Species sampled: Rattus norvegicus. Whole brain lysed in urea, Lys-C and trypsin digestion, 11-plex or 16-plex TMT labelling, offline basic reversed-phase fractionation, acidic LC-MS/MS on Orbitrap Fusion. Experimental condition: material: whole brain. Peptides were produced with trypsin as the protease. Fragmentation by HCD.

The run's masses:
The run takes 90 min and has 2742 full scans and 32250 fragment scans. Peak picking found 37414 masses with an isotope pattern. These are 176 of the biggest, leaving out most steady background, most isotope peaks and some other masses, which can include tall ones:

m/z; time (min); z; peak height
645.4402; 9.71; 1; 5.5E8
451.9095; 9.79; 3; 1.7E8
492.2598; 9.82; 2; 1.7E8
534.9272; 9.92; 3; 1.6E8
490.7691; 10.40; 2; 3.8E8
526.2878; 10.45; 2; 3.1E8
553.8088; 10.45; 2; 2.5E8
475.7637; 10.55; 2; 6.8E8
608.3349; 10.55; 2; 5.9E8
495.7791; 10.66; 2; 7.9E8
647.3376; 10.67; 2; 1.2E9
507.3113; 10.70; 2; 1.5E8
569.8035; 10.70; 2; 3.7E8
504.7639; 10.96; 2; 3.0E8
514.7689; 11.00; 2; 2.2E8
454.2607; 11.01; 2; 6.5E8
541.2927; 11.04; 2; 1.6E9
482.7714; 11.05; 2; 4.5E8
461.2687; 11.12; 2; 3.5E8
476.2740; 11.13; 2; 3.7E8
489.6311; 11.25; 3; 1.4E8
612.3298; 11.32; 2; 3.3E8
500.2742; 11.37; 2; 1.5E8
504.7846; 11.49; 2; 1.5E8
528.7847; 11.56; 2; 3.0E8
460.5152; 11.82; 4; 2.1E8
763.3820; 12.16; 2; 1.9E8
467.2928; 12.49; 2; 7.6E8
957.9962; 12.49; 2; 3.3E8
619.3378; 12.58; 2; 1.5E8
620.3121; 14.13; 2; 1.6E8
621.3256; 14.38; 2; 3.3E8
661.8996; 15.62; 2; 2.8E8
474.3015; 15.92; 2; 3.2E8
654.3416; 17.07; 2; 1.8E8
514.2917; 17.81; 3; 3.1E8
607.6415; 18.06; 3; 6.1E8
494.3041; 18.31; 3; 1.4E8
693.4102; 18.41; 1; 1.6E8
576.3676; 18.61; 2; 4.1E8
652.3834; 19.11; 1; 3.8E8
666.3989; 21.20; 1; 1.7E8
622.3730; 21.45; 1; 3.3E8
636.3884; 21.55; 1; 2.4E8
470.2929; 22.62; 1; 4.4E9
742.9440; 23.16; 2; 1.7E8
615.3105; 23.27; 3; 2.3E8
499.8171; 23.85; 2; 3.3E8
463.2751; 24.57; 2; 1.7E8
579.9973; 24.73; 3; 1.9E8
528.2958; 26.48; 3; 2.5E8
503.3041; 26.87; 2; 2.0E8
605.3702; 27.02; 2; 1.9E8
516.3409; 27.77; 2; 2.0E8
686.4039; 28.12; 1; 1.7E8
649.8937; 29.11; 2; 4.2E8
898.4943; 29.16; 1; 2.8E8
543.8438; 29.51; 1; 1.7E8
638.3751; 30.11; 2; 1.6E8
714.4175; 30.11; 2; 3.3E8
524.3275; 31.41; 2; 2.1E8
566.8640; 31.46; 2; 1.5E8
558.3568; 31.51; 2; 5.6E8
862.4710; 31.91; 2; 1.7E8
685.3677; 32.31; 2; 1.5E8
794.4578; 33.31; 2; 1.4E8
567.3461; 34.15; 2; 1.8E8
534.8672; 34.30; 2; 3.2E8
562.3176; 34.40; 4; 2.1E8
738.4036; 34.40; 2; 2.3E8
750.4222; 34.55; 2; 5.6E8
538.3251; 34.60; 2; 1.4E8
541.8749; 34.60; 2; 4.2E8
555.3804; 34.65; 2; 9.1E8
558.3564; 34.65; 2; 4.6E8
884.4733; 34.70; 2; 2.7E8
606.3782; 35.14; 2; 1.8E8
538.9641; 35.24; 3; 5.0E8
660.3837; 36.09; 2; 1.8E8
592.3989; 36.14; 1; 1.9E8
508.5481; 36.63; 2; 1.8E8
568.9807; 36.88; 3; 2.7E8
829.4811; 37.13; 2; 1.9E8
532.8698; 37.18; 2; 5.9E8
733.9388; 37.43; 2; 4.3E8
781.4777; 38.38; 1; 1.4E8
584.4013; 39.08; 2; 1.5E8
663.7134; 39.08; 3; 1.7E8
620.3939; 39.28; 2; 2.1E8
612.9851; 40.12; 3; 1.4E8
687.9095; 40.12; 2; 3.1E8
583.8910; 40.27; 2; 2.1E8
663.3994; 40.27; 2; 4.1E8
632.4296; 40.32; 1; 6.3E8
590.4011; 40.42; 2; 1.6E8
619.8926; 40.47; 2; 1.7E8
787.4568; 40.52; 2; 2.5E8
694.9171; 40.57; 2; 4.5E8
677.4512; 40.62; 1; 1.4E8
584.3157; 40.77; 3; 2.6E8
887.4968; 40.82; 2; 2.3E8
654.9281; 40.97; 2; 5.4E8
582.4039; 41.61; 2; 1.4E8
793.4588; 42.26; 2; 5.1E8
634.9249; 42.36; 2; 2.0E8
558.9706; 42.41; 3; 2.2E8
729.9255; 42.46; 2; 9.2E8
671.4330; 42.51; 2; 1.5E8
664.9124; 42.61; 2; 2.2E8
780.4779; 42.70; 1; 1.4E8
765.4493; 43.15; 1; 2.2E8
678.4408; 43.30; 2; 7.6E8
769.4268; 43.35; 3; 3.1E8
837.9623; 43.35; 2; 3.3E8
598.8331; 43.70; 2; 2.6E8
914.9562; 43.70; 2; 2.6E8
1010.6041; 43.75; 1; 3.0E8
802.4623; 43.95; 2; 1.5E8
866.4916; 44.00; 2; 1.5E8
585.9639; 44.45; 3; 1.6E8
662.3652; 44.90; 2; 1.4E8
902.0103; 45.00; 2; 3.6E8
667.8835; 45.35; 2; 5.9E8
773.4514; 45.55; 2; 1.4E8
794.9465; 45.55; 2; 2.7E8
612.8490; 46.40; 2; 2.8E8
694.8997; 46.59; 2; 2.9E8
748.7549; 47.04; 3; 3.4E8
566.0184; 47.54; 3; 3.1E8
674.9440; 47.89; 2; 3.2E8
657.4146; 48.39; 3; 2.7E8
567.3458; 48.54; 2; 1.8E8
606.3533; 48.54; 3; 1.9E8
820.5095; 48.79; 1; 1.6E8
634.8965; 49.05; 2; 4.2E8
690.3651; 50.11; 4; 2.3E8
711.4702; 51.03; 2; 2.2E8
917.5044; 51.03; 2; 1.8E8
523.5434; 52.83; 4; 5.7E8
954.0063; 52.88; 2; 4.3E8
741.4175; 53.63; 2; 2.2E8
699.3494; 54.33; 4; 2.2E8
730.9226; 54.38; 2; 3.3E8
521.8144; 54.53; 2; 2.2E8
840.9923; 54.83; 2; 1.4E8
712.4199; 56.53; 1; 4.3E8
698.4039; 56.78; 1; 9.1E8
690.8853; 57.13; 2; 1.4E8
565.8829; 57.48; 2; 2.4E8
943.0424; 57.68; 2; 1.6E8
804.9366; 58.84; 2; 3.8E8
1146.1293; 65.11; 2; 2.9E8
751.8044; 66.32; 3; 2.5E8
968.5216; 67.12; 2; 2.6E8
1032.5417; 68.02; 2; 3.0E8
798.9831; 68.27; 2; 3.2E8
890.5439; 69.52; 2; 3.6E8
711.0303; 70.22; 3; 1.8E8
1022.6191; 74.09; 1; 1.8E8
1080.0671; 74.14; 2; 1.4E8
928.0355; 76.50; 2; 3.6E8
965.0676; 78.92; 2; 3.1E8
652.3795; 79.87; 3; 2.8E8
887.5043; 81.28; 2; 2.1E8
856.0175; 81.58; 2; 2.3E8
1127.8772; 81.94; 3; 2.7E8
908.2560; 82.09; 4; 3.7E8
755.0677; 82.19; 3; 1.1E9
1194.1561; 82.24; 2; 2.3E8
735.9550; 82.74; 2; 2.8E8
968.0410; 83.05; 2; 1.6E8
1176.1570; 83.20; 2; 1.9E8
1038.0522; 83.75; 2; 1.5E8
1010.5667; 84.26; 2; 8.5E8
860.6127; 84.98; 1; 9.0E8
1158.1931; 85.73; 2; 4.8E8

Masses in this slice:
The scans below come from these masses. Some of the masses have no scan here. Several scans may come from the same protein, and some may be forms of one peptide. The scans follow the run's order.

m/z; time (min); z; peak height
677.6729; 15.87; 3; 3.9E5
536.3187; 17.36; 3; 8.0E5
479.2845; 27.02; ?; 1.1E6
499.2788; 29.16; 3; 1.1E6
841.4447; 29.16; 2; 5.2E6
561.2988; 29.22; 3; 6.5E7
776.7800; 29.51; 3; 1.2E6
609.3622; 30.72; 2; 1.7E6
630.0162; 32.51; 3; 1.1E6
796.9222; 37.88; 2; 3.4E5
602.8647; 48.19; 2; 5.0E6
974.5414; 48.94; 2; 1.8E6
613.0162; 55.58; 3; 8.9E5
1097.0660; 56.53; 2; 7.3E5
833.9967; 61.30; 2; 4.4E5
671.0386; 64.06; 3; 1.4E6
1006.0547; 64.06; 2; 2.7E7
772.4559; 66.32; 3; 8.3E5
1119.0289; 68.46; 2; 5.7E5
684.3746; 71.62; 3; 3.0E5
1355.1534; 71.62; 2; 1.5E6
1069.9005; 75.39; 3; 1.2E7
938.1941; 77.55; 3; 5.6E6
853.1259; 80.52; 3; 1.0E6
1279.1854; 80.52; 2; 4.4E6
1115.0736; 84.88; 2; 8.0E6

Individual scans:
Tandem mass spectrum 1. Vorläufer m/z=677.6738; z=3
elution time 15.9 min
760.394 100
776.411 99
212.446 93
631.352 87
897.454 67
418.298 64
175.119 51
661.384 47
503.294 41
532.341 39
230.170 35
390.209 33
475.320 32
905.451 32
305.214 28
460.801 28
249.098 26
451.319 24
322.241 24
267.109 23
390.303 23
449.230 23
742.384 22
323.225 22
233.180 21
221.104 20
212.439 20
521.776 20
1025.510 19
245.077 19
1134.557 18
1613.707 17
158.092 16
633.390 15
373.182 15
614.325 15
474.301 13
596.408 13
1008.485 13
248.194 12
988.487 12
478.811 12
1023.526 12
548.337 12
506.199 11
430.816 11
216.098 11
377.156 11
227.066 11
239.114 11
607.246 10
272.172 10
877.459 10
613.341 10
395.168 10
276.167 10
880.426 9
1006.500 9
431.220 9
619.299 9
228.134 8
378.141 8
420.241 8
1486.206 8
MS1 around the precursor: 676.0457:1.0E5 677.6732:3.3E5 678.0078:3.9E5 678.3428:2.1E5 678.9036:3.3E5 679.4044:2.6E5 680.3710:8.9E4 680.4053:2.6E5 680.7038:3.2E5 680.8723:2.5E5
Matched peaks: y1 +R 175.119, y2 +T 276.167, y3 +N 390.209, y4 +L 503.294, y5 +Q 631.352, y6 +E 760.394, y7 +H 897.454, y7++ 449.230, y8 +Q 1025.510, y14 1613.707, b1 +[+304.2071]-L 418.298, b2 +G 475.320, b3 +G 532.341, b4 +E 661.384, b5 +D 776.411, b6 +E 905.451, b7 +T 1006.500, b8 +Q 1134.557, y1-NH3 158.092, y3-NH3 373.182, y5-H2O 613.341, y5-NH3 614.325, y6-H2O 742.384, y7-NH3 880.426, y8-NH3 1008.485, y10-H2O++ 619.299, b7-H2O 988.487, a1 390.303, a4 633.390, a6 877.459, int(NT) 216.098, int(ED-H2O) 227.066, int(LN) 228.134, int(HE-CO) 239.114, int(ED) 245.077, int(HE-H2O) 249.098, int(HE) 267.109, int(QHE-H2O) 377.156, int(QHE) 395.168, cleaved tag 305.214
Peptide: [+304.2071]-LGGEDETQHEQLNTR (prob. 99%)
Protein: ADAM metallopeptidase domain 22 (Adam22, A0A8I5Y6E8)

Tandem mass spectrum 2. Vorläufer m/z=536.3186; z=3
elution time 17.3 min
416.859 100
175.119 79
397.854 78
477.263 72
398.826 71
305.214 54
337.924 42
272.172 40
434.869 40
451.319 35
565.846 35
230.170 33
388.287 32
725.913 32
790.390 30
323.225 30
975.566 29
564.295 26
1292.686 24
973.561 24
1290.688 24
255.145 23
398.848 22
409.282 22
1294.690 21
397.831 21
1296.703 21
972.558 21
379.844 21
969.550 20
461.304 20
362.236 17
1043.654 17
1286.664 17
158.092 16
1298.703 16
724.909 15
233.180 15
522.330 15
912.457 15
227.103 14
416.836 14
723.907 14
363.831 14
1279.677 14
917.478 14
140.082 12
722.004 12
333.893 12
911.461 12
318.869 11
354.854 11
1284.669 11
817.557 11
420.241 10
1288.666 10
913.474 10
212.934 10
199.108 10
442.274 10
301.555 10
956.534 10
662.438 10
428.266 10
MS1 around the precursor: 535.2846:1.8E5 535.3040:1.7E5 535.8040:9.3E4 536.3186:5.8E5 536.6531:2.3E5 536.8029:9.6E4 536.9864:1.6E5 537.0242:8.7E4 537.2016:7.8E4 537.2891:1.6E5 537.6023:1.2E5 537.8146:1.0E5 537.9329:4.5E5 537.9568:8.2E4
Matched peaks: y1 +R 175.119, y2 +P 272.172, y4 +LK[+304.2071] 817.557, y4++ 409.282, y6 +PE 1043.654, y6++ 522.330, y7++ +S 565.846, b1 +[+304.2071]-G 362.236, b2 +D 477.263, b3 +S 564.295, b5 +PE 790.390, y1-NH3 158.092, y2-NH3 255.145, cleaved tag 305.214
Peptide: [+304.2071]-GDSPELK[+304.2071]PR (prob. 99%)
Protein: Disabled homolog 2-interacting protein (Dab2ip, Q6P730)

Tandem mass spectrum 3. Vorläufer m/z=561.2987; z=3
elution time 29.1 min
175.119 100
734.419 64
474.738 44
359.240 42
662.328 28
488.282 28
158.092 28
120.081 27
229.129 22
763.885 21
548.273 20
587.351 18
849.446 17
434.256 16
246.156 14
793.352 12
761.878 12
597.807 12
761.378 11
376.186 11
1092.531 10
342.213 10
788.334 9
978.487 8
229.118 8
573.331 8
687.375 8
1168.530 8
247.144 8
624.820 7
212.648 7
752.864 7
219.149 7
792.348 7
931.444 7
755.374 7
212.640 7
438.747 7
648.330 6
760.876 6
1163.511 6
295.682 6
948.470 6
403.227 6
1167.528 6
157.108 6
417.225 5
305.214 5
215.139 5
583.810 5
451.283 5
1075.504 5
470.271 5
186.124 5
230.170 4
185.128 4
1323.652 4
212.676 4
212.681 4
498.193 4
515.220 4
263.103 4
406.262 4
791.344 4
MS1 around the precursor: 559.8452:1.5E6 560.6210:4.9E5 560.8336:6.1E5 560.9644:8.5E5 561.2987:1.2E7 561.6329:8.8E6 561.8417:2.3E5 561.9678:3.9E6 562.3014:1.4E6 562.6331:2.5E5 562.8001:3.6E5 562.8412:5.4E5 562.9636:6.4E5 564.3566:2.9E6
Matched peaks: y1 +R 175.119, y2 +A 246.156, y3 +I 359.240, y4 +E 488.282, y5 +V 587.351, y6 +F 734.419, y7 +D 849.446, y8 +E 978.487, y9 +N 1092.531, y10++ +R 624.820, b1 +[+304.2071]-E 434.256, b2++ +R 295.682, b4++ +NE 417.225, b5 +D 948.470, b5++ 474.738, b6++ +F 548.273, b7++ +V 597.807, b8 +E 1323.652, b8++ 662.328, y1-H2O 157.108, y1-NH3 158.092, y2-NH3 229.129, y3-NH3 342.213, y4-H2O 470.271, y9-NH3 1075.504, b2-NH3 573.331, b3-NH3 687.375, b5-NH3 931.444, a1 406.262, int(IA) 185.128, int(FV-CO) 219.149, int(VE) 229.118, int(FV) 247.144, int(DF) 263.103, int(FVE) 376.186, int(RNED) 515.220, immonium F 120.081, cleaved tag 305.214
Peptide: [+304.2071]-ERNEDFVEIAR (prob. 99%)
Protein: Synaptojanin-1 (Synj1, Q62910)

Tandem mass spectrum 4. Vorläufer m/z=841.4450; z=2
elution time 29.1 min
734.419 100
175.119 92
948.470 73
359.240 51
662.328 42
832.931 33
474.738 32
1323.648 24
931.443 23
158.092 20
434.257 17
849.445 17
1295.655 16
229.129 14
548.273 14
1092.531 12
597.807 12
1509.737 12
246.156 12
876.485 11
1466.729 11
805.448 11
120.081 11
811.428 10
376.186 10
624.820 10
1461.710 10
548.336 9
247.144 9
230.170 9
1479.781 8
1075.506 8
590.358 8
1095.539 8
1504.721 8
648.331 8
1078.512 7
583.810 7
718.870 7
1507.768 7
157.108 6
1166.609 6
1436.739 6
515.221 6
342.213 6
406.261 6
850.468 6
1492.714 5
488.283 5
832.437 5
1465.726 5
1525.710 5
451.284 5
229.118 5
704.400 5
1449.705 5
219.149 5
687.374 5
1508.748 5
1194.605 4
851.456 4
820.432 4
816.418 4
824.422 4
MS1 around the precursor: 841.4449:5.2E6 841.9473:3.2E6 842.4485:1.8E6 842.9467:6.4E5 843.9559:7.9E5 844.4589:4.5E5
The same neutral mass as scan 3, at another charge and at about the same time. The peaks in common include scan 3's y1, y2, y3, y4, y6, y7, y9 and y10++.
Matched peaks: y1 +R 175.119, y2 +A 246.156, y3 +I 359.240, y4 +E 488.283, y6 +FV 734.419, y7 +D 849.445, y9 +NE 1092.531, y10++ +R 624.820, b1 +[+304.2071]-E 434.257, b2 +R 590.358, b3 +N 704.400, b5 +ED 948.470, b5++ 474.738, b6 +F 1095.539, b6++ 548.273, b7 +V 1194.605, b7++ 597.807, b8 +E 1323.648, b8++ 662.328, b9 +I 1436.739, b9++ 718.870, b10 +A 1507.768, y1-H2O 157.108, y1-NH3 158.092, y2-NH3 229.129, y3-NH3 342.213, y9-NH3 1075.506, b3-NH3 687.374, b4-NH3 816.418, b5-NH3 931.443, b6-NH3 1078.512, a1 406.261, a7 1166.609, a8 1295.655, a10 1479.781, parent-H2O++ 832.437, parent-NH3++ 832.931, int(FV-CO) 219.149, int(VE) 229.118, int(FV) 247.144, int(FVE) 376.186, int(RNED) 515.221, immonium F 120.081
Peptide: [+304.2071]-ERNEDFVEIAR (prob. 99%)
Protein: Synaptojanin-1 (Synj1, Q62910)

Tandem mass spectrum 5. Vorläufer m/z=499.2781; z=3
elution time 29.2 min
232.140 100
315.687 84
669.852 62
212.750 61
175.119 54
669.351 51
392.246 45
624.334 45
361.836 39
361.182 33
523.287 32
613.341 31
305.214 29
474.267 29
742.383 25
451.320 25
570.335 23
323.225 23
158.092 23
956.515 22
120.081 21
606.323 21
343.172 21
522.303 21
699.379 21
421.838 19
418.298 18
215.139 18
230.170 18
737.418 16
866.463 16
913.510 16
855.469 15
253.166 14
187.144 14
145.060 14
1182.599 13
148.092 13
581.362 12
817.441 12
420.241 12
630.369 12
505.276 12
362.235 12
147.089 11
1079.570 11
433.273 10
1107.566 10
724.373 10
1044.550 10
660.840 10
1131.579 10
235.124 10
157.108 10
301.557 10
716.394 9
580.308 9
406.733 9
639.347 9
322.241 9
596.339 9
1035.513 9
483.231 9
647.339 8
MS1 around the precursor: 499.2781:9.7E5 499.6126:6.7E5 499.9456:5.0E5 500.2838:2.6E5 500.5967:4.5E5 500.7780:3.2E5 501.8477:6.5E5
Matched peaks: y1 +R 175.119, y2 +G 232.140, y3 +E 361.182, y5 +IR 630.369, y5++ 315.687, b1 +[+304.2071]-S 392.246, b2 +M 523.287, b3 +T 624.334, b4 +L 737.418, b5 +E 866.463, y1-H2O 157.108, y1-NH3 158.092, y3-H2O 343.172, y5-NH3 613.341, y6-NH3 742.383, y7-NH3 855.469, y8-NH3 956.515, b2-H2O 505.276, b3-H2O 606.323, a3 596.339, int(TL-CO) 187.144, int(TL) 215.139, cleaved tag 305.214
Peptide: [+304.2071]-SMTLEIREGR (prob. 99%)
Protein: Succinate dehydrogenase [ubiquinone] flavoprotein subunit, mitochondrial (Sdha, Q920L2)

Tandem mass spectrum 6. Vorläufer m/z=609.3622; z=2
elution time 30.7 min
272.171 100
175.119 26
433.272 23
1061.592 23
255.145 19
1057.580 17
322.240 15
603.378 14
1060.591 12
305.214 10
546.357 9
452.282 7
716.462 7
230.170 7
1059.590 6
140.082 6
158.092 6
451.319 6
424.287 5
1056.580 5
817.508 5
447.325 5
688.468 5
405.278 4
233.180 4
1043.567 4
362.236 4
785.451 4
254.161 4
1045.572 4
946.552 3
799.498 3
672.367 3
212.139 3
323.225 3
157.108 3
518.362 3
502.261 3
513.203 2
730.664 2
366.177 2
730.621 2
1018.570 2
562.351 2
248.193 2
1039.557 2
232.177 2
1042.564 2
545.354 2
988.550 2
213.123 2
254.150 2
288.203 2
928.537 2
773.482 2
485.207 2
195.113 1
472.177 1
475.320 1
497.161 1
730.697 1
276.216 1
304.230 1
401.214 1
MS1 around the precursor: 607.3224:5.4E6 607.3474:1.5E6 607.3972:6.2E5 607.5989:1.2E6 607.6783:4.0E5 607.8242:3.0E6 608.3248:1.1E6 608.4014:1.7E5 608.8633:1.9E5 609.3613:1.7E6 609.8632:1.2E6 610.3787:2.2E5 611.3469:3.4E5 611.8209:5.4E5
Matched peaks: y1 +R 175.119, y2 +P 272.171, y3 +E 401.214, y4 +T 502.261, y6 +GL 672.367, y7 +L 785.451, b1 +[+304.2071]-Q 433.272, b2 +L 546.357, b3 +G 603.378, b4 +L 716.462, b5 +T 817.508, b6 +E 946.552, y1-H2O 157.108, y1-NH3 158.092, y2-H2O 254.161, y2-NH3 255.145, b5-H2O 799.498, b6-H2O 928.537, a1 405.278, a2 518.362, a4 688.468, cleaved tag 305.214
Peptide: [+304.2071]-QLGLTEPR (prob. 99%)
Protein: receptor protein-tyrosine kinase (Ephb2, F1MAJ0)

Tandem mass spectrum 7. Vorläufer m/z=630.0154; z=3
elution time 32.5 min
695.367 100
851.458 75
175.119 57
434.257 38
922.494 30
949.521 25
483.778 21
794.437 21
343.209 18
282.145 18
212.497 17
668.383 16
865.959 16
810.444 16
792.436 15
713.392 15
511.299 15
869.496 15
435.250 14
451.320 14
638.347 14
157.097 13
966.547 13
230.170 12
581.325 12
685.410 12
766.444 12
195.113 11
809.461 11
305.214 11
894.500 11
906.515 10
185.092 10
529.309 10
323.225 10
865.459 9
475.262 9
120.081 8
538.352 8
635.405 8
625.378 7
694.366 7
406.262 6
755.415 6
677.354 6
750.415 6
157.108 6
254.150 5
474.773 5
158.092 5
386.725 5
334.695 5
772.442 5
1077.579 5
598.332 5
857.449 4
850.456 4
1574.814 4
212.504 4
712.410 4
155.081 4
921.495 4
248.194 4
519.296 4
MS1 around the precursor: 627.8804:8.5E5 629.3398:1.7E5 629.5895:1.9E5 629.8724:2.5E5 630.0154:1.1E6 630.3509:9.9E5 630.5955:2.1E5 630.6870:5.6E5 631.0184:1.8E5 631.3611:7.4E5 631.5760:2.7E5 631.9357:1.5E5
Matched peaks: y1 +R 175.119, y6 685.410, y6++ 343.209, y7 +S 772.442, y7++ 386.725, y8 +P 869.496, y8++ 435.250, y9 +P 966.547, y9++ 483.778, y10++ +A 519.296, b1 +[+304.2071]-E 434.257, b2 +F 581.325, b3 +G 638.347, b4 +G 695.367, b5 +V 794.437, b6 +G 851.458, b7 +A 922.494, y1-H2O 157.108, y1-NH3 158.092, y6-NH3 668.383, y6-NH3++ 334.695, y7-NH3 755.415, y9-NH3 949.521, y9-H2O++ 474.773, y9-NH3++ 475.262, y11-NH3 1077.579, b4-H2O 677.354, a1 406.262, a5 766.444, a7 894.500, int(PG) 155.081, int(GV) 157.097, int(PS) 185.092, int(PP) 195.113, int(PGV) 254.150, int(PPS) 282.145, int(PGVTR) 511.299, immonium F 120.081, cleaved tag 305.214
Peptide: [+304.2071]-EFGGVGAPPSPGVTRR (prob. 99%)
Protein: Synaptojanin-1 (Synj1, Q62910)

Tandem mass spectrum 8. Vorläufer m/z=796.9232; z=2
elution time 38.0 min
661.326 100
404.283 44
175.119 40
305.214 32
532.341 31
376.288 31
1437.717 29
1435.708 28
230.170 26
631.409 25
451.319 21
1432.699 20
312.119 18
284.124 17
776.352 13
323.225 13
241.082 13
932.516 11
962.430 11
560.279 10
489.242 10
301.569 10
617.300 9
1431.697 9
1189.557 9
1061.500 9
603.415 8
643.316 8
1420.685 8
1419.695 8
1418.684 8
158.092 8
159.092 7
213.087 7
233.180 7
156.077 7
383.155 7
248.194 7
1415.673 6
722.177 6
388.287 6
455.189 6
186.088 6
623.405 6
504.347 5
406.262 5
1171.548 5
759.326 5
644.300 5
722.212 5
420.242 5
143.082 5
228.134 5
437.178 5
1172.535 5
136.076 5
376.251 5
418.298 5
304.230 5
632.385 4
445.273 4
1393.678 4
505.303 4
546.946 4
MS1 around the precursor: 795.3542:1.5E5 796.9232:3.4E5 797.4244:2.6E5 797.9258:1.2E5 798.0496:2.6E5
Matched peaks: y1 +R 175.119, y4 +GQE 489.242, y5 +A 560.279, y6 +T 661.326, y7 +D 776.352, y8 +W 962.430, y9 +V 1061.500, y10 +Q 1189.557, b1 +[+304.2071]-V 404.283, b2 +Q 532.341, b3 +V 631.409, b5 +WD 932.516, y1-NH3 158.092, y6-H2O 643.316, y6-NH3 644.300, y7-NH3 759.326, y10-H2O 1171.548, y10-NH3 1172.535, a1 376.288, a2 504.347, a3 603.415, int(GQ) 186.088, int(QV) 228.134, immonium W 159.092, cleaved tag 305.214
Peptide: [+304.2071]-VQVWDTAGQER (prob. 99%)
Protein: small monomeric GTPase (Rab33a, D3ZCU8)

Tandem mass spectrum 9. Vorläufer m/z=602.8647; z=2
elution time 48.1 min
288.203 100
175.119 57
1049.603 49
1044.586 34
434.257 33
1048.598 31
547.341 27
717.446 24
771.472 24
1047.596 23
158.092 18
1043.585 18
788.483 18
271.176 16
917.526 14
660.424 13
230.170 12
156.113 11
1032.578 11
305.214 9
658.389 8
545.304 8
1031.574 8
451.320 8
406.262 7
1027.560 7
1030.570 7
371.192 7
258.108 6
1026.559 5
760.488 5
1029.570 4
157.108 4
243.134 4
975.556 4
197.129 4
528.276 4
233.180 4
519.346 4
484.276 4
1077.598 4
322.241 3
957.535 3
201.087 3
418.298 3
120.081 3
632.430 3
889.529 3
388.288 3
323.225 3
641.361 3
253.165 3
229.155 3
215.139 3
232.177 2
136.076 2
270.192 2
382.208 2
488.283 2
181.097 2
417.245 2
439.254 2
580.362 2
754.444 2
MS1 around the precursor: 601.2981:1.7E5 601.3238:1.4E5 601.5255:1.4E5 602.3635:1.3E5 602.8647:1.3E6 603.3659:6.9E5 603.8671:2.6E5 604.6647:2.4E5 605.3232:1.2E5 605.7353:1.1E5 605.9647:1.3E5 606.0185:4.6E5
Matched peaks: y1 +R 175.119, y2 +L 288.203, y3 +E 417.245, y4 +A 488.283, y5 +G 545.304, y6 +L 658.389, y7 +L 771.472, b1 +[+304.2071]-E 434.257, b2 +L 547.341, b3 +L 660.424, b4 +G 717.446, b5 +A 788.483, b6 +E 917.526, y1-H2O 157.108, y1-NH3 158.092, y2-H2O 270.192, y2-NH3 271.176, y5-NH3 528.276, y6-NH3 641.361, y7-NH3 754.444, a1 406.262, a2 519.346, a3 632.430, a5 760.488, a6 889.529, int(AE) 201.087, int(EL-CO) 215.139, int(EL) 243.134, int(GAE) 258.108, int(LGAE) 371.192, cleaved tag 305.214
Peptide: [+304.2071]-ELLGAELR (prob. 99%)
Protein: Arf-GAP with GTPase, ANK repeat and PH domain-containing protein 2 (Agap2, Q8CGU4)

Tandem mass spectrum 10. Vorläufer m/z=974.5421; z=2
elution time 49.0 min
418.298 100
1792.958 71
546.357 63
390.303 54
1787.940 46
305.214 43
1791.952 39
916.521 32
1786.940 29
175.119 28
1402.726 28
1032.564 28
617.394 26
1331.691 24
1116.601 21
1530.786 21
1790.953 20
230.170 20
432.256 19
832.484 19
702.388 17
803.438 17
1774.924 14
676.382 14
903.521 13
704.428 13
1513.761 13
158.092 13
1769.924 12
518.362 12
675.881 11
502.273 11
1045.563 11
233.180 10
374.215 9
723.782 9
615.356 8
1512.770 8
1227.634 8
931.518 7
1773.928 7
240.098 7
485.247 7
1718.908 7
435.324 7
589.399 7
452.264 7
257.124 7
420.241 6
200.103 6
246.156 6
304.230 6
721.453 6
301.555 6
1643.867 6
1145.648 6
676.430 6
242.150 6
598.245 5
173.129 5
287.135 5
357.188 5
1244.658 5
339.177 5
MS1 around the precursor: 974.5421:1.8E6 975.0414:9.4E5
Matched peaks: y1 +R 175.119, y2 +A 246.156, y3 +Q 374.215, y4 +Q 502.273, y5 +L 615.356, y6 +S 702.388, y7 +T 803.438, y8 +I 916.521, y9 +E 1045.563, y10 +A 1116.601, y11 +Q 1244.658, y12 +S 1331.691, y13 +A 1402.726, y14 +Q 1530.786, b1 +[+304.2071]-L 418.298, b2 +Q 546.357, b3 +A 617.394, b4 +S 704.428, b5 +Q 832.484, b6 +A 903.521, b7 +E 1032.564, b8 +I 1145.648, y1-NH3 158.092, y3-NH3 357.188, y4-NH3 485.247, y11-NH3 1227.634, y14-H2O 1512.770, y14-NH3 1513.761, a1 390.303, a2 518.362, a3 589.399, a4 676.430, int(QA) 200.103, int(LQ) 242.150, int(QQ) 257.124, int(QAS) 287.135, cleaved tag 305.214
Peptide: [+304.2071]-LQASQAEITSLQQAR (prob. 99%)
Protein: Golgin A3 (Golga3, D3ZLD5)

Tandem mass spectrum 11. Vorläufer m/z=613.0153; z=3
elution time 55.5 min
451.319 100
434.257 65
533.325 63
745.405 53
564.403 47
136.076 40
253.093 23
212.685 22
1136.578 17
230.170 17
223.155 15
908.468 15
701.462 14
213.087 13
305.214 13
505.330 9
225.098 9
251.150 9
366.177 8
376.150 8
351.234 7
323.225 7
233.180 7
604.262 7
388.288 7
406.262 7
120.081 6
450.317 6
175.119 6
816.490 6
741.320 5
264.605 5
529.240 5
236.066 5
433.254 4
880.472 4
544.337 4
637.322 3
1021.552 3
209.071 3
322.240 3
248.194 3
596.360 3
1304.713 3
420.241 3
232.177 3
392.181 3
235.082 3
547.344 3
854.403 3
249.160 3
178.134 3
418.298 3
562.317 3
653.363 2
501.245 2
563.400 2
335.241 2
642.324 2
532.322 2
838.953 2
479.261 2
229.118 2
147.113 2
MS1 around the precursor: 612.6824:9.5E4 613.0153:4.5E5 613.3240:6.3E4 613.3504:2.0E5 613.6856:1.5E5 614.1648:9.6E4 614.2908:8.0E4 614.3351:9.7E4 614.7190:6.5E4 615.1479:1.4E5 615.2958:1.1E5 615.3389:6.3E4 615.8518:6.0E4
Matched peaks: y1 +K[+304.2071] 451.319, y2 +I 564.403, y3 +H 701.462, y3++ 351.234, y4 +D 816.490, y8 1304.713, b1 +[+304.2071]-E 434.257, b2 +V 533.325, b4 +PD 745.405, b5 +Y 908.468, b6 +L 1021.552, b7 +D 1136.578, b8++ +H 637.322, a1 406.262, a2 505.330, a5 880.472, int(PD) 213.087, int(HI-CO) 223.155, int(DH-CO) 225.098, int(LD) 229.118, int(HI) 251.150, int(DH) 253.093, int(LDH) 366.177, int(PDY) 376.150, int(DYL) 392.181, int(LDHI) 479.261, int(YLDH) 529.240, int(PDYLD) 604.262, int(PDYLDH) 741.320, immonium Y 136.076, cleaved tag 305.214
Peptide: [+304.2071]-EVPDYLDHIK[+304.2071] (prob. 99%)
Protein: RCG56048 (Brpf1, A6IBQ0)

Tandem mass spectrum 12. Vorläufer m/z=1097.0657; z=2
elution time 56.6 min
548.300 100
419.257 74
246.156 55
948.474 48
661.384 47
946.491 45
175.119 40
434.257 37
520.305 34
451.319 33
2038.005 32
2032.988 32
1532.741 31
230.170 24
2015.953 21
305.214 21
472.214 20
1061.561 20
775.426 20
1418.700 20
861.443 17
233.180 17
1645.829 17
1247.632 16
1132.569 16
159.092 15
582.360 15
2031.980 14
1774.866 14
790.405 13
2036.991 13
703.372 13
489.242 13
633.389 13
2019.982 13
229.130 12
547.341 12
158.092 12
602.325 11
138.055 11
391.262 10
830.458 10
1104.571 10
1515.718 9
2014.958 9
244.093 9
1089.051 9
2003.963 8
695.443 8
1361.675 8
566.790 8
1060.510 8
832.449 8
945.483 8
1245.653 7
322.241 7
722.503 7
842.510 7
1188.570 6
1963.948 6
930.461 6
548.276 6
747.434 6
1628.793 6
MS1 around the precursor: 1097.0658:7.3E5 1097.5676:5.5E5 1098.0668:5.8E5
Matched peaks: y1 +R 175.119, y2 +A 246.156, y4 +NE 489.242, y5 +I 602.325, y6 +T 703.372, y7 +S 790.405, y8 +A 861.443, y9 +S 948.474, y10 +I 1061.561, y11 +W 1247.632, y12 +N 1361.675, y13 +G 1418.700, y14 +N 1532.741, y15 +I 1645.829, y16 +E 1774.866, b1 +[+304.2071]-N 419.257, b2 +E 548.300, b3 +I 661.384, b4 +N 775.426, b5 +G 832.449, b6 +N 946.491, b7 +W 1132.569, b8 +I 1245.653, y1-NH3 158.092, y2-NH3 229.130, y4-NH3 472.214, y9-H2O 930.461, y14-NH3 1515.718, y15-NH3 1628.793, a1 391.262, a2 520.305, a3 633.389, a4 747.434, a7 1104.571, int(NE) 244.093, immonium W 159.092, cleaved tag 305.214
Peptide: [+304.2071]-NEINGNWISASTINEAR (prob. 99%)
Protein: Programmed cell death protein 4 (Pdcd4, Q9JID1)

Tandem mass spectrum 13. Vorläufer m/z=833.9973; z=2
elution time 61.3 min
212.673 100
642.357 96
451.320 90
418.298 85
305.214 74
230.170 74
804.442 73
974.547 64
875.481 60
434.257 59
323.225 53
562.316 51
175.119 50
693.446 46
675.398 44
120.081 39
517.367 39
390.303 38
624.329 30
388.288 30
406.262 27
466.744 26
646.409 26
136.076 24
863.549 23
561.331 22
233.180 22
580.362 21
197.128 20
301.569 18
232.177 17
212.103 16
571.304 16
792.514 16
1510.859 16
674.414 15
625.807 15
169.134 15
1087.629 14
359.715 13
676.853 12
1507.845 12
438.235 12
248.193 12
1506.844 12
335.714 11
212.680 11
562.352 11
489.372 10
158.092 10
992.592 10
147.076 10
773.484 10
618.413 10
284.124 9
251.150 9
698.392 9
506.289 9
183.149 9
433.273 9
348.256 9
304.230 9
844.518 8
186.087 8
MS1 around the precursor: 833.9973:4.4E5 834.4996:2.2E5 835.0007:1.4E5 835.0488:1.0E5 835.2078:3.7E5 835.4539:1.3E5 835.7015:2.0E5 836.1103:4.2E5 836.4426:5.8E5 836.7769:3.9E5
Matched peaks: y1 +K[+304.2071] 451.320, y2 +E 580.362, y3 +L 693.446, y4 +V 792.514, y5 +A 863.549, y6 +E 992.592, b1 +[+304.2071]-E 434.257, b2 +Q 562.316, b3 +L 675.398, b4 +E 804.442, b5 +A 875.481, b6 +V 974.547, b7 +L 1087.629, y2-H2O 562.352, a1 406.262, cleaved tag 305.214
Peptide: [+304.2071]-EQLEAVLEK[+304.2071] (prob. 99%)
Protein: Transmembrane protein 94 (Tmem94, A0A8I6AA40)

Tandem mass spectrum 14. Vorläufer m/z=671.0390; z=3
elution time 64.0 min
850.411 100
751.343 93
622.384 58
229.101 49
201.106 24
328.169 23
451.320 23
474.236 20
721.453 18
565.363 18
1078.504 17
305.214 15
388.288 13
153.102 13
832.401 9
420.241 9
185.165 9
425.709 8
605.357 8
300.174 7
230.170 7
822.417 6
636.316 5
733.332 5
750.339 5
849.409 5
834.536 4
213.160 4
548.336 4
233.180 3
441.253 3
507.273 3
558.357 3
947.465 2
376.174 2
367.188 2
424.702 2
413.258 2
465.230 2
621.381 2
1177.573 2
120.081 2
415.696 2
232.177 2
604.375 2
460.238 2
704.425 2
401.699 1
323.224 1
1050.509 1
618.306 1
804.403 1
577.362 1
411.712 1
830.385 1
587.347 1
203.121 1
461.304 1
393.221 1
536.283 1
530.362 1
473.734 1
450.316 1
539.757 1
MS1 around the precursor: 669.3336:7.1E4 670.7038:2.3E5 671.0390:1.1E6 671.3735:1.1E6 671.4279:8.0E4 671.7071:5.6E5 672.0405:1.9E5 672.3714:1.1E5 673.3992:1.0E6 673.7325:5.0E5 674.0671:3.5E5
Matched peaks: y1 +K[+304.2071] 451.320, y2 +N 565.363, y3 +G 622.384, y4 +V 721.453, y5 +L 834.536, b1 +[+304.2071]-D 420.241, b2 +S 507.273, b3 +E 636.316, b4 +D 751.343, b5 +V 850.411, b6 +P 947.465, b7 +M 1078.504, b8 +V 1177.573, y2-NH3 548.336, y3-H2O 604.375, y3-NH3 605.357, y4-NH3 704.425, b3-H2O 618.306, b4-H2O 733.332, b5-H2O 832.401, a5 822.417, a7 1050.509, int(VL-CO) 185.165, int(PM-CO) 201.106, int(VL) 213.160, int(PM) 229.101, int(VPM) 328.169, int(PMVL) 441.253, cleaved tag 305.214
Peptide: [+304.2071]-DSEDVPMVLVGNK[+304.2071] (prob. 99%)
Protein: GTPase KRas (Kras, P08644)

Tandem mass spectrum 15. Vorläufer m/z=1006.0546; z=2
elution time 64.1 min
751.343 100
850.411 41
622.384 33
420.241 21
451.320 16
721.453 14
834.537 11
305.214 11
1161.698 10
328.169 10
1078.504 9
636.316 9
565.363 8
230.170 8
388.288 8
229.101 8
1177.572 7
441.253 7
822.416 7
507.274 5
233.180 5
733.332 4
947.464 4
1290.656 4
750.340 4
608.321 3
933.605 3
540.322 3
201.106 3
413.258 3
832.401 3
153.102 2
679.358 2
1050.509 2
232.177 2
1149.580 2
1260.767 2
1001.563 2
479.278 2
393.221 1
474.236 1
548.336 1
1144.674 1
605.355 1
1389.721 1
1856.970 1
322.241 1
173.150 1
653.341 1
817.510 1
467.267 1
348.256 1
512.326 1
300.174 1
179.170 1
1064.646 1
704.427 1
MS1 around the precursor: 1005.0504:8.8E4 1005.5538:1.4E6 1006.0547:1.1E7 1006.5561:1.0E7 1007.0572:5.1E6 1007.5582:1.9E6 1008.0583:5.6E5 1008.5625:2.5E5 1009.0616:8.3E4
Same neutral mass as scan 14, in a different charge state and at about the same time. Shared peaks include scan 14's b6, b7, b8, y1, y2, y3, y4 and y5.
Matched peaks: y1 +K[+304.2071] 451.320, y2 +N 565.363, y3 +G 622.384, y4 +V 721.453, y5 +L 834.537, y6 +V 933.605, y7 +M 1064.646, y8 +P 1161.698, y9 +V 1260.767, b1 +[+304.2071]-D 420.241, b2 +S 507.274, b3 +E 636.316, b4 +D 751.343, b5 +V 850.411, b6 +P 947.464, b7 +M 1078.504, b8 +V 1177.572, b9 +L 1290.656, b10 +V 1389.721, y2-NH3 548.336, y3-NH3 605.355, y4-NH3 704.427, y5-NH3 817.510, y8-NH3 1144.674, b4-H2O 733.332, b5-H2O 832.401, a2 479.278, a3 608.321, a5 822.416, a7 1050.509, a8 1149.580, int(PM-CO) 201.106, int(PM) 229.101, int(VPM) 328.169, int(PMVL) 441.253, int(PMVLV) 540.322, cleaved tag 305.214
Peptide: [+304.2071]-DSEDVPMVLVGNK[+304.2071] (prob. 99%)
Protein: GTPase KRas (Kras, P08644)

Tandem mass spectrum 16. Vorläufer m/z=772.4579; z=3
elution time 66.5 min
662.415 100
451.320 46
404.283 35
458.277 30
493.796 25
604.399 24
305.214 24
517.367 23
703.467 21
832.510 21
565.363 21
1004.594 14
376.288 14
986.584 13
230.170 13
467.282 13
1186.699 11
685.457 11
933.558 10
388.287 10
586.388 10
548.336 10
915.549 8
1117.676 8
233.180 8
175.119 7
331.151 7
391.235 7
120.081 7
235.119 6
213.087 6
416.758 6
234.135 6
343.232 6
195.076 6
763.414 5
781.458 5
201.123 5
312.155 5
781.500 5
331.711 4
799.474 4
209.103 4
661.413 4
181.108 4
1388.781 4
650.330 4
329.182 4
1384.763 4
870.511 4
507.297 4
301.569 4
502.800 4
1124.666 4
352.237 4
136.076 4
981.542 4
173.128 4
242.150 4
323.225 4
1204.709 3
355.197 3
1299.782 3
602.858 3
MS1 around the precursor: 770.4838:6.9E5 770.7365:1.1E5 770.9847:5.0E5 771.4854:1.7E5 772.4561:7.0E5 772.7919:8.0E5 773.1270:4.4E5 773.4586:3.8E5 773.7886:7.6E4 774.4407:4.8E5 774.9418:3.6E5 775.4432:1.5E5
Matched peaks: y1 +K[+304.2071] 451.320, y2 +N 565.363, y3 +P 662.415, y3++ 331.711, y4 +H 799.474, y5 +A 870.511, b1 +[+304.2071]-V 404.283, b2 +L 517.367, b3 +S 604.399, b4 +V 703.467, b5 +E 832.510, b6 +T 933.558, b7 +A 1004.594, b8 +L 1117.676, b9 +S 1204.709, y2-NH3 548.336, y6-NH3 981.542, b3-H2O 586.388, b4-H2O 685.457, b6-H2O 915.549, b7-H2O 986.584, b9-H2O 1186.699, b10-H2O 1299.782, a1 376.288, int(LS-CO) 173.128, int(AH-CO) 181.108, int(LS) 201.123, int(AH) 209.103, int(HP) 235.119, int(IQ) 242.150, int(SIQ) 329.182, cleaved tag 305.214
Peptide: [+304.2071]-VLSVETALSIQAHPNK[+304.2071] (prob. 99%)
Protein: Mannose-6-phosphate isomerase (Mpi, Q68FX1)

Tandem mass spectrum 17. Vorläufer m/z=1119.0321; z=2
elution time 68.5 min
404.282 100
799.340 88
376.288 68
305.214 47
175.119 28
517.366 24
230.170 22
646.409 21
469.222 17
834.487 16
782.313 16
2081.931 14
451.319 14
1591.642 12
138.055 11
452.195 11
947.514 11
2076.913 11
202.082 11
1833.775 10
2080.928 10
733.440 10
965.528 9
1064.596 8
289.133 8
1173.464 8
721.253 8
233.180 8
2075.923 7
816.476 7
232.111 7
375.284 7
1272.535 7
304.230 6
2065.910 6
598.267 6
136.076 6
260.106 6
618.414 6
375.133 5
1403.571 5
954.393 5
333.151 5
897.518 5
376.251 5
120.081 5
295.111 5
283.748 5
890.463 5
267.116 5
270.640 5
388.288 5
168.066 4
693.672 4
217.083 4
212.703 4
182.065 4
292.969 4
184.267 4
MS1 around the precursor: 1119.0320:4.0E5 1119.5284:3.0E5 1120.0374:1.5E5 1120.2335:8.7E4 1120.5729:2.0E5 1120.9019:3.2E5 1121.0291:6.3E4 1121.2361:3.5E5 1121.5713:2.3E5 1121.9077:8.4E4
Matched peaks: y1 +R 175.119, y3 +YM 469.222, y4 +E 598.267, y6 +NS 799.340, y9 +C[+57.0215]VD 1173.464, y10 +V 1272.535, y11 +M 1403.571, y13 +ST 1591.642, y15 +LE 1833.775, b1 +[+304.2071]-V 404.282, b2 +L 517.366, b3 +E 646.409, b4 +S 733.440, b5 +T 834.487, b6 +M 965.528, b7 +V 1064.596, y2-NH3 289.133, y3-NH3 452.195, y6-NH3 782.313, b5-H2O 816.476, b6-H2O 947.514, a1 376.288, a3 618.414, int(NS) 202.082, int(ES) 217.083, int(VC[+57.0215]-CO) 232.111, int(VC[+57.0215]) 260.106, int(YM-CO) 267.116, int(YM) 295.111, int(C[+57.0215]VD) 375.133, immonium Y 136.076, cleaved tag 305.214
Peptide: [+304.2071]-VLESTMVC[+57.0215]VDNSEYMR (prob. 99%)
Protein: 26S proteasome non-ATPase regulatory subunit 4 (Psmd4, A6K2U1)

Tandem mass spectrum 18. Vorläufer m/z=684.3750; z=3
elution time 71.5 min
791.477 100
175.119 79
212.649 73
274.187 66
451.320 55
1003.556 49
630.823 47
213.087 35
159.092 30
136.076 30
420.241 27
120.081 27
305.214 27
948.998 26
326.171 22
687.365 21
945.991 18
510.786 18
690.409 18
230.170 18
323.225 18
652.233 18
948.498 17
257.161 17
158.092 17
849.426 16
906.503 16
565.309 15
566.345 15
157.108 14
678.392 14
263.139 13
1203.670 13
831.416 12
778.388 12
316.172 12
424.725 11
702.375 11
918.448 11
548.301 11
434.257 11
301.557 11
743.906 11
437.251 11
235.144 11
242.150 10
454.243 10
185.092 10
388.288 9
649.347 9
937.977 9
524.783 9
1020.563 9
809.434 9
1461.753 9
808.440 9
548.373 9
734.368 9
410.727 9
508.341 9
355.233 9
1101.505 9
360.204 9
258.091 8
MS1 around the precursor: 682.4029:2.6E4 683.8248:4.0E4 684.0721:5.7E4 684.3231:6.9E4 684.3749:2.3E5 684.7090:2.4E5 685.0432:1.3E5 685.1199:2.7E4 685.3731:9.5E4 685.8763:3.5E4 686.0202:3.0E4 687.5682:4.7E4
Matched peaks: y1 +R 175.119, y2 +V 274.187, y3 +Y 437.251, y4 +Q 565.309, y5 +L 678.392, y6 +L 791.477, y7 +D 906.503, y8 +P 1003.556, y10 +SL 1203.670, y12 +EE 1461.753, y13++ +R 809.434, b1 +[+304.2071]-E 434.257, b3++ +RE 360.204, b4++ +E 424.725, b6++ +SL 524.783, b8++ +PD 630.823, b9++ +L 687.365, b10++ +L 743.906, y1-H2O 157.108, y1-NH3 158.092, y2-NH3 257.161, b3-NH3 702.375, b4-NH3 831.416, b5-NH3 918.448, int(PD-CO) 185.092, int(PD) 213.087, int(YV-CO) 235.144, int(LQ) 242.150, int(YV) 263.139, int(LPD) 326.171, int(LLQ) 355.233, immonium Y 136.076, cleaved tag 305.214
Peptide: [+304.2071]-EREESLPDLLQYVR (prob. 99%)
Protein: Kelch-like protein 12 (Klhl12, Q8R2H4)

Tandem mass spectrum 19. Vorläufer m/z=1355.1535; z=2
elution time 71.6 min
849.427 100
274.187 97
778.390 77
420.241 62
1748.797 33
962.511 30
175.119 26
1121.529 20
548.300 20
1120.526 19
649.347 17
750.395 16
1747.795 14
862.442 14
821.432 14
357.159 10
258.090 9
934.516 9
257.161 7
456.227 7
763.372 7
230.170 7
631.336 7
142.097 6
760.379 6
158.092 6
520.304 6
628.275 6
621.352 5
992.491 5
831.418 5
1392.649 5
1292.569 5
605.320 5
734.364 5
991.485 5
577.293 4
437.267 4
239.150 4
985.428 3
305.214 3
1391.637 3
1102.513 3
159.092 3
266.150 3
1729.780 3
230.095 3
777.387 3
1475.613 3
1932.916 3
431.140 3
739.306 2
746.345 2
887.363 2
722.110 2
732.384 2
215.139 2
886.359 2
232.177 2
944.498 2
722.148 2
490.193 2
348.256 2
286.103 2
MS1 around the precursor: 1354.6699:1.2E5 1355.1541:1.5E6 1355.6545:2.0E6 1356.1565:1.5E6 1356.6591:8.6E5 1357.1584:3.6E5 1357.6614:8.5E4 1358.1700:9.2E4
Matched peaks: y1 +R 175.119, y2 +V 274.187, y5 +TSD 577.293, y6 +W 763.372, y7 +V 862.442, y8 +E 991.485, y9 +E 1120.526, y11 +GD 1292.569, y12 +V 1391.637, y15 +PC[+57.0215]V 1747.795, b1 +[+304.2071]-D 420.241, b2 +Q 548.300, b3 +T 649.347, b4 +E 778.390, b5 +A 849.427, b6 +I 962.511, y1-NH3 158.092, y2-NH3 257.161, y6-NH3 746.345, y9-H2O 1102.513, y15-H2O 1729.780, b3-H2O 631.336, b4-H2O 760.379, b5-H2O 831.418, b6-H2O 944.498, a2 520.304, a3 621.352, a4 750.395, a5 821.432, a6 934.516, int(PC[+57.0215]-CO) 230.095, int(PC[+57.0215]) 258.090, int(PC[+57.0215]V) 357.159, int(GDEE) 431.140, int(PC[+57.0215]VV) 456.227, int(WTSD) 490.193, int(PC[+57.0215]VVGD) 628.275, immonium W 159.092, cleaved tag 305.214, y8 13C 992.491, y9 13C 1121.529, y12 13C 1392.649
Peptide: [+304.2071]-DQTEAIPC[+57.0215]VVGDEEVWTSDVR (prob. 99%)
Protein: Delta-1-pyrroline-5-carboxylate dehydrogenase, mitochondrial (Aldh4a1, P0C2X9)

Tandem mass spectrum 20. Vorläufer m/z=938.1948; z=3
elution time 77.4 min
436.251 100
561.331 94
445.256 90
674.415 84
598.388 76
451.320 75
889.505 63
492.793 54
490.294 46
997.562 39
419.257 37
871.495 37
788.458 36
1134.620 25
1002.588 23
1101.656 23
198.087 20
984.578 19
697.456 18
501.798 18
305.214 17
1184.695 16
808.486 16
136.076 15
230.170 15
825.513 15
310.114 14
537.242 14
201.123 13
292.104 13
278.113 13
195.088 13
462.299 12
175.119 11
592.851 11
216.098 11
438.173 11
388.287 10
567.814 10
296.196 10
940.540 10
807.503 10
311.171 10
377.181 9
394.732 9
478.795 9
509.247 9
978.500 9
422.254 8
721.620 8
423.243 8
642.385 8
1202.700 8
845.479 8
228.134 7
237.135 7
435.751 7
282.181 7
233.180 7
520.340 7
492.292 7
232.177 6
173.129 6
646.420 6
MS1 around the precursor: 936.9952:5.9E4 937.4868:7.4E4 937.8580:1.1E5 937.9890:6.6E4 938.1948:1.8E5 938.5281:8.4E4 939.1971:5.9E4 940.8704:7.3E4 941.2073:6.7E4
Matched peaks: y1 +K[+304.2071] 451.320, y2 +F 598.388, y3 +V 697.456, y4 +Q 825.513, y5 +D 940.540, y6 +G 997.562, y7 +H 1134.620, y7++ 567.814, b1 +[+304.2071]-N 419.257, b2 +A 490.294, b3 +A 561.331, b4 +L 674.415, b5 +N 788.458, b6 +T 889.505, b7 +I 1002.588, b8 +V 1101.656, b9 +T 1202.700, y4-H2O 807.503, y4-NH3 808.486, b6-H2O 871.495, b7-H2O 984.578, b9-H2O 1184.695, a2 462.299, a4 646.420, int(VT-CO) 173.129, int(HG) 195.088, int(NT-H2O) 198.087, int(VT) 201.123, int(NT) 216.098, int(LN) 228.134, int(VH) 237.135, int(YN) 278.113, int(HGD) 310.114, int(VYN) 377.181, int(HGDQ) 438.173, immonium Y 136.076, cleaved tag 305.214
Peptide: [+304.2071]-NAALNTIVTVYNVHGDQVFK[+304.2071] isolated at M+1 (prob. 90%)

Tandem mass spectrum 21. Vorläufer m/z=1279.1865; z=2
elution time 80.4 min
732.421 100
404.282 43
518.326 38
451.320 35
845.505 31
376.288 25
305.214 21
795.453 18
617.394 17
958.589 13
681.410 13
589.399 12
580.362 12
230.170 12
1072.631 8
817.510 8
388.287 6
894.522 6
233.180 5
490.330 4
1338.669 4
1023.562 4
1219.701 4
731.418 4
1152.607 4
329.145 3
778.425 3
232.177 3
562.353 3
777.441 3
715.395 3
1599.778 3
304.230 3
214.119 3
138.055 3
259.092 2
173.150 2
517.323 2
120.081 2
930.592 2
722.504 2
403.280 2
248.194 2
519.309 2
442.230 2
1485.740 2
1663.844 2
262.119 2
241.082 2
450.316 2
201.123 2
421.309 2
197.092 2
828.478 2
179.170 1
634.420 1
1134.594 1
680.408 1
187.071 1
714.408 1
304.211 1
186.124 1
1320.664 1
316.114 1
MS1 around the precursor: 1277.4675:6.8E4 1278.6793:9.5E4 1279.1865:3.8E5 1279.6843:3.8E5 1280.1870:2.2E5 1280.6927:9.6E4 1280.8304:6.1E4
Matched peaks: y1 +K[+304.2071] 451.320, y2 +E 580.362, y3 +T 681.410, y4 +N 795.453, y5 +V 894.522, y6 +E 1023.562, y7 +E 1152.607, y9 +GE 1338.669, y10 +F 1485.740, y11 +N 1599.778, b1 +[+304.2071]-V 404.282, b2 +N 518.326, b3 +V 617.394, b4 +D 732.421, b5 +I 845.505, b6 +I 958.589, b7 +N 1072.631, b8 +F 1219.701, b12 1663.844, y2-H2O 562.353, y4-H2O 777.441, y4-NH3 778.425, y7-H2O 1134.594, y9-H2O 1320.664, b4-H2O 714.408, b4-NH3 715.395, b5-NH3 828.478, a1 376.288, a2 490.330, a3 589.399, a5 817.510, a6 930.592, int(NV-CO) 186.124, int(GE) 187.071, int(NV) 214.119, int(EE-H2O) 241.082, int(EE) 259.092, int(NF) 262.119, int(GEE) 316.114, int(NVD) 329.145, int(NVDI) 442.230, immonium F 120.081, cleaved tag 305.214
Peptide: [+304.2071]-VNVDIINFGEEEVNTEK[+304.2071] (prob. 99%)
Protein: 26S proteasome non-ATPase regulatory subunit 4 (Psmd4, A6K2U1)

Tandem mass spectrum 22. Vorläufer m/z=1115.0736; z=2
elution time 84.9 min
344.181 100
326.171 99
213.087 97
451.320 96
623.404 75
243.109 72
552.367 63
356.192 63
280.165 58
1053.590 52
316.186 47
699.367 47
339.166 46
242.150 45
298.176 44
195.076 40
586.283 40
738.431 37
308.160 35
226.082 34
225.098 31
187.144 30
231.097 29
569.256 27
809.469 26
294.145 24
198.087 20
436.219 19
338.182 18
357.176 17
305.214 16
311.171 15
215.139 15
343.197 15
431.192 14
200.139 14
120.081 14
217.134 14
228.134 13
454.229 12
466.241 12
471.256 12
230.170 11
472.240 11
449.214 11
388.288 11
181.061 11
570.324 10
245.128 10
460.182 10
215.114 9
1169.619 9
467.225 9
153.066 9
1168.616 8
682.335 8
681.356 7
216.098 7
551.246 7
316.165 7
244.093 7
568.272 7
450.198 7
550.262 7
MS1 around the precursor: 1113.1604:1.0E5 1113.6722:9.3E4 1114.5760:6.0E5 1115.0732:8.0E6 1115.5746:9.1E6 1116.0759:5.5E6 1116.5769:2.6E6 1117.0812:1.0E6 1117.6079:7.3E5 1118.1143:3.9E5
Matched peaks: y1 +K[+304.2071] 451.320, y2 +T 552.367, y3 +A 623.404, y4 +D 738.431, y5 +A 809.469, y7 +PF 1053.590, y8 +D 1168.616, b2 +[+42.0106]-ST 231.097, b3 +I 344.181, b4 +Q 472.240, b5 +N 586.283, b6 +L 699.367, b2-H2O 213.087, b3-H2O 326.171, b4-H2O 454.229, b5-H2O 568.272, b5-NH3 569.256, b6-H2O 681.356, b6-NH3 682.335, a3 316.186, int(TI-CO) 187.144, int(QS-H2O) 198.087, int(NL-CO) 200.139, int(QN-CO) 215.114, int(TI) 215.139, int(QS) 216.098, int(PF-CO) 217.134, int(NL) 228.134, int(IQ) 242.150, int(QN) 243.109, int(PF) 245.128, int(PFA) 316.165, int(TIQ) 343.197, int(IQN) 356.192, int(DPFA) 431.192, immonium F 120.081, cleaved tag 305.214, y8 13C 1169.619
Peptide: [+42.0106]-STIQNLQSFDPFADATK[+304.2071] (prob. 99%)
Protein: Eukaryotic translation initiation factor 1B (Eif1b, B5DFN1)

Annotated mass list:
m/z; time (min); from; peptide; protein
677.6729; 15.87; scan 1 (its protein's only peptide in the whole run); [+304.2071]-LGGEDETQHEQLNTR; Adam22 (rests on one peptide)
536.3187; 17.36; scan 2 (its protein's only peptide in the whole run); [+304.2071]-GDSPELK[+304.2071]PR; Dab2ip (rests on one peptide)
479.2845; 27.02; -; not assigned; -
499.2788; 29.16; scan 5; [+304.2071]-SMTLEIREGR; Sdha
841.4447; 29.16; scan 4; [+304.2071]-ERNEDFVEIAR; Synj1
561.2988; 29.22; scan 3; [+304.2071]-ERNEDFVEIAR; Synj1
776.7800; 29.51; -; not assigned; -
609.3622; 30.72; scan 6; [+304.2071]-QLGLTEPR; Ephb2
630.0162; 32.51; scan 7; [+304.2071]-EFGGVGAPPSPGVTRR; Synj1
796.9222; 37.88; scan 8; [+304.2071]-VQVWDTAGQER; Rab33a
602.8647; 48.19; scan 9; [+304.2071]-ELLGAELR; Agap2
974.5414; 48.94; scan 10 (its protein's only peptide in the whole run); [+304.2071]-LQASQAEITSLQQAR; Golga3 (rests on one peptide)
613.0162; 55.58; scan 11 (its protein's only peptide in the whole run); [+304.2071]-EVPDYLDHIK[+304.2071]; Brpf1 (rests on one peptide)
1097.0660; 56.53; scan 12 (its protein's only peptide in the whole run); [+304.2071]-NEINGNWISASTINEAR; Pdcd4 (rests on one peptide)
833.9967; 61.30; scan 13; [+304.2071]-EQLEAVLEK[+304.2071]; Tmem94
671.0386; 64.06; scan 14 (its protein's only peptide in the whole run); [+304.2071]-DSEDVPMVLVGNK[+304.2071]; Kras (rests on one peptide)
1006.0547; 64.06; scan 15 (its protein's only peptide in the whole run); [+304.2071]-DSEDVPMVLVGNK[+304.2071]; Kras (rests on one peptide)
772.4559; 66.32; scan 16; [+304.2071]-VLSVETALSIQAHPNK[+304.2071]; Mpi
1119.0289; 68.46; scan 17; [+304.2071]-VLESTMVC[+57.0215]VDNSEYMR; Psmd4
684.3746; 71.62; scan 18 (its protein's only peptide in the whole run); [+304.2071]-EREESLPDLLQYVR; Klhl12 (rests on one peptide)
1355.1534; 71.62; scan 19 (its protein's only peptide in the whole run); [+304.2071]-DQTEAIPC[+57.0215]VVGDEEVWTSDVR; Aldh4a1 (rests on one peptide)
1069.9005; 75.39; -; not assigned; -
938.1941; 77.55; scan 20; [+304.2071]-NAALNTIVTVYNVHGDQVFK[+304.2071] isolated at M+1; -
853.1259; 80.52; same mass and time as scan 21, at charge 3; [+304.2071]-VNVDIINFGEEEVNTEK[+304.2071]; Psmd4
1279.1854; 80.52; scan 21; [+304.2071]-VNVDIINFGEEEVNTEK[+304.2071]; Psmd4
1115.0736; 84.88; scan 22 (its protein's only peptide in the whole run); [+42.0106]-STIQNLQSFDPFADATK[+304.2071]; Eif1b (rests on one peptide)

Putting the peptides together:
- Scans 3, 4 and 7: 2 peptides of Synaptojanin-1 (Synj1, Q62910). These scans cover residues 699-709 and 1138-1153 of its 1574 residues.
- Scans 17 and 21: 2 peptides of 26S proteasome non-ATPase regulatory subunit 4 (Psmd4, A6K2U1). These scans cover residues 2-17 and 136-152 of its 380 residues.